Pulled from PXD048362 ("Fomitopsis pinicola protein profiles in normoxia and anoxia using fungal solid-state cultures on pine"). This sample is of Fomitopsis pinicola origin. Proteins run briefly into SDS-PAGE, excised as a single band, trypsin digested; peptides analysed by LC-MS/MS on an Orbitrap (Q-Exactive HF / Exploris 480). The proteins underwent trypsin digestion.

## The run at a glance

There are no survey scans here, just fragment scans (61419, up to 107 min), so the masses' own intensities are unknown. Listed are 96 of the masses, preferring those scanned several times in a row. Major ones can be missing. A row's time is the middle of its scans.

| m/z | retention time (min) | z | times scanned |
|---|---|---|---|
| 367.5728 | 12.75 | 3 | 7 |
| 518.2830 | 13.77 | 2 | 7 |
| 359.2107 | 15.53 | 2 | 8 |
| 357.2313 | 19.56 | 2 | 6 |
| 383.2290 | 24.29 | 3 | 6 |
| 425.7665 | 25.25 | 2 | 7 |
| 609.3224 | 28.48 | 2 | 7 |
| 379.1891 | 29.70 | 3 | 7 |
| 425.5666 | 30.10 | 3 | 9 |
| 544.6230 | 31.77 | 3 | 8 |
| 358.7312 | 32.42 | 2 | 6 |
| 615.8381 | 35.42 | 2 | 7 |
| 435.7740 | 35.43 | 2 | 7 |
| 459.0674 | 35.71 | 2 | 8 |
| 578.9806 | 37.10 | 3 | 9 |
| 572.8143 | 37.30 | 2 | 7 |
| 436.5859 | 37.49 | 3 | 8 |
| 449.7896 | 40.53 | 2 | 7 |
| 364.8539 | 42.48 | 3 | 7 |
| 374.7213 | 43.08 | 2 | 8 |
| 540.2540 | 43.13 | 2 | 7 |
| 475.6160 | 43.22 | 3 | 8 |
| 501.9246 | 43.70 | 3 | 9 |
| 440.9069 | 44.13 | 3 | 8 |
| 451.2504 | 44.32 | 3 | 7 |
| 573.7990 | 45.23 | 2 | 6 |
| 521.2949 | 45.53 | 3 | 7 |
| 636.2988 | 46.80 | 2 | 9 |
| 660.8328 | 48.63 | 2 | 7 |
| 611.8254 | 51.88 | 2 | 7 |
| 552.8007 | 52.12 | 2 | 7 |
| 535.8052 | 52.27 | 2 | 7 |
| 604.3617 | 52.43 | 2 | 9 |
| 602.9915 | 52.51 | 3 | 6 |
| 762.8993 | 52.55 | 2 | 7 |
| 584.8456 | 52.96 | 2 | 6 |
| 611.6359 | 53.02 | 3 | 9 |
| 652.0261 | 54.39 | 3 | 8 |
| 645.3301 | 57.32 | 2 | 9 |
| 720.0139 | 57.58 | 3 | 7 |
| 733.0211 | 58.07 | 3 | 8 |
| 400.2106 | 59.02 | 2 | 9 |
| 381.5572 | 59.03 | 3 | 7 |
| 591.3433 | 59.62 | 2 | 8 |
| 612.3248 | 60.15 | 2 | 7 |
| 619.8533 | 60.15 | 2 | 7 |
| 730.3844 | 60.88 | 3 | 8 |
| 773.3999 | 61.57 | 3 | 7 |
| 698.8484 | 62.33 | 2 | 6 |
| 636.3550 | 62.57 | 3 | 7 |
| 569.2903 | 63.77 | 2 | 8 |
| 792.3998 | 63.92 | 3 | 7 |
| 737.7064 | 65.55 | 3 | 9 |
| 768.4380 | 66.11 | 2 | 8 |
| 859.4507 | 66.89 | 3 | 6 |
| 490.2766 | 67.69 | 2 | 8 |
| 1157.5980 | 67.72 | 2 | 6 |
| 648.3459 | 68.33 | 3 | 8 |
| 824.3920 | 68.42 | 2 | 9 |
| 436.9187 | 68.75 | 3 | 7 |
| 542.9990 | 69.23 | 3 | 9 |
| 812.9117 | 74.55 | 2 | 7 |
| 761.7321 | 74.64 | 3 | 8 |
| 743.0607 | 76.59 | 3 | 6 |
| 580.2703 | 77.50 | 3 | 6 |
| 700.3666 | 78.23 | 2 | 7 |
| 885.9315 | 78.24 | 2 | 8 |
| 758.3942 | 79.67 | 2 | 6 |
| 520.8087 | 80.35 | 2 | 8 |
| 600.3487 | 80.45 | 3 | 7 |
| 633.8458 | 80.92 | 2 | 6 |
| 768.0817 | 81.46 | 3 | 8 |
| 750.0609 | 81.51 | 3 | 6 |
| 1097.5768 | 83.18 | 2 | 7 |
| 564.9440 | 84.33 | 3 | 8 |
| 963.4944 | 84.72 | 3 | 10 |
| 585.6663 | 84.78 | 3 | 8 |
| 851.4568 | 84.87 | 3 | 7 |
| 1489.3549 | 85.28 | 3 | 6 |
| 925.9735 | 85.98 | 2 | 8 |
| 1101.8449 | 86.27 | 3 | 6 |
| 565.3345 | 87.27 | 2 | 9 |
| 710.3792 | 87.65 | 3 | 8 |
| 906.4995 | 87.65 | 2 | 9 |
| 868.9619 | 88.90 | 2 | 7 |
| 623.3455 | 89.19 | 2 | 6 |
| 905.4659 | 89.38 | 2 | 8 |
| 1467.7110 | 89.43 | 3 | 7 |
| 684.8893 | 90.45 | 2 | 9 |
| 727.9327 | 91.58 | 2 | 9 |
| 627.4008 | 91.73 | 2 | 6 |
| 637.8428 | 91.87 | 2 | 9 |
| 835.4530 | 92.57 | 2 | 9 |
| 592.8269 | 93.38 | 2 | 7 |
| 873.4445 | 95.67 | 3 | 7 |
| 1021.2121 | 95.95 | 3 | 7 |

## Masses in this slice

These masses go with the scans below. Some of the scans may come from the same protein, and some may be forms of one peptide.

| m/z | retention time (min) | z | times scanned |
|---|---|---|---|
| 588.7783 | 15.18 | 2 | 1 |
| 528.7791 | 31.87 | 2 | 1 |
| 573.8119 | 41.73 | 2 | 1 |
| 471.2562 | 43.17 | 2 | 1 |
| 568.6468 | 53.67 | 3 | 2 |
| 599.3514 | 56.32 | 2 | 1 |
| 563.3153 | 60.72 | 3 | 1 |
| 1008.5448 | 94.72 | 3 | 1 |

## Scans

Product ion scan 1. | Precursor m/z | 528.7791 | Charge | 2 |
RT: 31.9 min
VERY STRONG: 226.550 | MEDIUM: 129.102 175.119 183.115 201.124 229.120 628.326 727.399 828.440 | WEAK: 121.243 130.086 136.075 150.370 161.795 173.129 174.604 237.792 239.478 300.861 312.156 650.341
Top candidate: EVTVVPC(cam)PR - confident, 99%
Source protein: Ig-like domain-containing protein (FOMPIDRAFT_1120276, S8EEC8, Fomitopsis schrenkii)
Peak labels: 175.119 (y1); 201.124 (a2); 229.120 (b2); 312.156 (b3-H2O); 628.326 (y5); 727.399 (y6); 828.440 (y7)

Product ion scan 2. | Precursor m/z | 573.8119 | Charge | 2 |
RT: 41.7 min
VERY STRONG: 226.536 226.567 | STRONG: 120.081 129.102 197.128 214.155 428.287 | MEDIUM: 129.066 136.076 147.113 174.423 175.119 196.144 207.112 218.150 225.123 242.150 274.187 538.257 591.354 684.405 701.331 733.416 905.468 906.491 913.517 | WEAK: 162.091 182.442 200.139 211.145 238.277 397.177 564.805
Top candidate: QIGDAAYPLAK - confident, 99%
Source protein: Ig-like domain-containing protein (FOMPIDRAFT_1120276, S8EEC8, Fomitopsis schrenkii)
Peak labels: 129.102 (y1-H2O); 136.076 (Y immonium); 147.113 (y1); 200.139 (y2-H2O); 214.155 (a2); 218.150 (y2); 225.123 (b2-NH3); 242.150 (b2); 428.287 (y4); 538.257 (b6-H2O); 564.805 (precursor-H2O++); 591.354 (y5); 701.331 (b7-H2O); 905.468 (y9)

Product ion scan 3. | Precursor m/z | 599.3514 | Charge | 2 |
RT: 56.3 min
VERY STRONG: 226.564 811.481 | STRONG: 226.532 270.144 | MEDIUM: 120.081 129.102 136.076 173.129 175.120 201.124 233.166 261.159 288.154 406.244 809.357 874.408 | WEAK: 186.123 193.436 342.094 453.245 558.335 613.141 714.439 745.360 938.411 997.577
Top candidate: SLSVPGVAVNVR - confident, 99%
Source protein: Ig-like domain-containing protein (FOMPIDRAFT_1120276, S8EEC8, Fomitopsis schrenkii)
Peak labels: 173.129 (a2); 175.120 (y1); 201.124 (b2); 270.144 (b3-H2O); 288.154 (b3); 406.244 (y8++); 558.335 (y5); 714.439 (y7); 811.481 (y8); 997.577 (y10)

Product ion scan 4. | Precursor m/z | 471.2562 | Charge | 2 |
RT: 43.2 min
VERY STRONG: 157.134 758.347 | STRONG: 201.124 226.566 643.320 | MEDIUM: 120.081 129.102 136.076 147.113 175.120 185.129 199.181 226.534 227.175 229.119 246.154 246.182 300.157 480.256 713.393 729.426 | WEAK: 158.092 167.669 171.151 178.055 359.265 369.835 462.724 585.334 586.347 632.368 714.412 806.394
Top candidate: DIQLPEAR - leaning, 65%
Source protein: Ig-like domain-containing protein (FOMPIDRAFT_1120276, S8EEC8, Fomitopsis schrenkii), if the peptide is right
Peak labels: 158.092 (y1-NH3); 175.120 (y1); 201.124 (a2); 229.119 (b2); 246.154 (y2); 585.334 (y5); 713.393 (y6)
Probable second peptide in the scan: AIDYFTGR, charge 2, m/z 471.74; its peaks: 185.129 (b2); 300.157 (b3); 480.256 (y4); 643.320 (y5); 758.347 (y6)

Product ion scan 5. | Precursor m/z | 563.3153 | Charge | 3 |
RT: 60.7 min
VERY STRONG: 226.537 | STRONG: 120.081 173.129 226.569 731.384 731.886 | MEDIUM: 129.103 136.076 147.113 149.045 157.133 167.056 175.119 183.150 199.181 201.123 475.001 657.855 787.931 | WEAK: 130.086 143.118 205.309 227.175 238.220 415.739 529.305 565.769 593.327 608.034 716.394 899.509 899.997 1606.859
Top candidate: LLFEQQVLMRPSAR - confident, 99%
Source protein: Ig-like domain-containing protein (FOMPIDRAFT_1120276, S8EEC8, Fomitopsis schrenkii)
Peak labels: 120.081 (F immonium); 175.119 (y1); 199.181 (a2); 227.175 (b2); 415.739 (y7++); 529.305 (y9++); 593.327 (y10++); 657.855 (y11++); 731.384 (y12++); 731.886 (y12++ isotope); 787.931 (y13++)

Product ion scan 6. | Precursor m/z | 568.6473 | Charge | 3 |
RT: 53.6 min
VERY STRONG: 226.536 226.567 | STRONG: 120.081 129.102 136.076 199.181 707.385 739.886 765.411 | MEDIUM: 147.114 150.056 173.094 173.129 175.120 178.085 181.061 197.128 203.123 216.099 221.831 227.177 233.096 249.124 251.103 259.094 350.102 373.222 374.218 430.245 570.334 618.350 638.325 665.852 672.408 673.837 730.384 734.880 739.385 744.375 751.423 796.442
Against scan 5, the neutral mass is about 16.00 Da heavier. Recurring here: that scan's b2 and y1. Moved by the same mass, divided by the ion's charge: scan 5's y11++ to 665.852, y12++ to 739.385.
Top candidate: LLFEQQVLM(ox)RPSAR - fairly confident, 90%
Source protein: Ig-like domain-containing protein (FOMPIDRAFT_1120276, S8EEC8, Fomitopsis schrenkii)
Peak labels: 120.081 (F immonium); 175.120 (y1); 199.181 (a2); 227.177 (b2); 430.245 (y4); 665.852 (y11++); 707.385 (y12-CH4SO++); 730.384 (y12-H2O++); 739.385 (y12++); 739.886 (y12++ isotope); 765.411 (b13++)

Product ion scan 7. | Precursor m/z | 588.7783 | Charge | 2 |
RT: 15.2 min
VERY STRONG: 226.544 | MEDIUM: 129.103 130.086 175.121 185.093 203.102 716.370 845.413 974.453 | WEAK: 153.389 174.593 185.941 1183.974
Top candidate: TTEENNALER - fairly confident, 90%
Source protein: Ig-like domain-containing protein (FOMPIDRAFT_1120276, S8EEC8, Fomitopsis schrenkii)
Peak labels: 175.121 (y1); 185.093 (b2-H2O); 203.102 (b2); 716.370 (y6); 845.413 (y7); 974.453 (y8)

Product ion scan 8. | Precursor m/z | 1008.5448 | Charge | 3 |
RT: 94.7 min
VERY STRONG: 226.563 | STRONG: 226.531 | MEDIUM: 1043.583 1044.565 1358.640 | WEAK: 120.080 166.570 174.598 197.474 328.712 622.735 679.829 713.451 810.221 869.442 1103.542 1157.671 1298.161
Top candidate: RPSVLFEGC(cam)GPGTPVSLLIGSDAPLVVSAK - tentative, 60%
Source protein: Ig-like domain-containing protein (FOMPIDRAFT_1120276, S8EEC8, Fomitopsis schrenkii), if the peptide is right
Peak labels: 120.080 (F immonium); 679.829 (b13++); 713.451 (y7); 869.442 (b8-NH3); 1043.583 (y11); 1103.542 (b10); 1358.640 (b13)

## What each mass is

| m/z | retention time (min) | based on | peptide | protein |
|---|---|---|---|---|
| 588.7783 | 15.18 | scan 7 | TTEENNALER | Ig-like domain-containing protein (S8EEC8) |
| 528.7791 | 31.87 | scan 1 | EVTVVPC(cam)PR | Ig-like domain-containing protein (S8EEC8) |
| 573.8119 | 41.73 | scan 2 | QIGDAAYPLAK | Ig-like domain-containing protein (S8EEC8) |
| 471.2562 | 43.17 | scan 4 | DIQLPEAR (uncertain) | Ig-like domain-containing protein (S8EEC8), if the peptide is right |
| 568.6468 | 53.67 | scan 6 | LLFEQQVLM(ox)RPSAR | Ig-like domain-containing protein (S8EEC8) |
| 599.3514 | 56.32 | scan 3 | SLSVPGVAVNVR | Ig-like domain-containing protein (S8EEC8) |
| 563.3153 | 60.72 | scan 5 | LLFEQQVLMRPSAR | Ig-like domain-containing protein (S8EEC8) |
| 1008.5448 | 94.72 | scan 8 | RPSVLFEGC(cam)GPGTPVSLLIGSDAPLVVSAK (uncertain) | Ig-like domain-containing protein (S8EEC8), if the peptide is right |

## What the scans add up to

- Scans 1, 2, 3, 5, 6 and 7: 5 peptides of Ig-like domain-containing protein (FOMPIDRAFT_1120276, S8EEC8, Fomitopsis schrenkii). These scans cover residues 320-328, 396-405, 792-803, 992-1002 and 1014-1027 of its 1318 residues. Scans 4 and 8 may belong here too.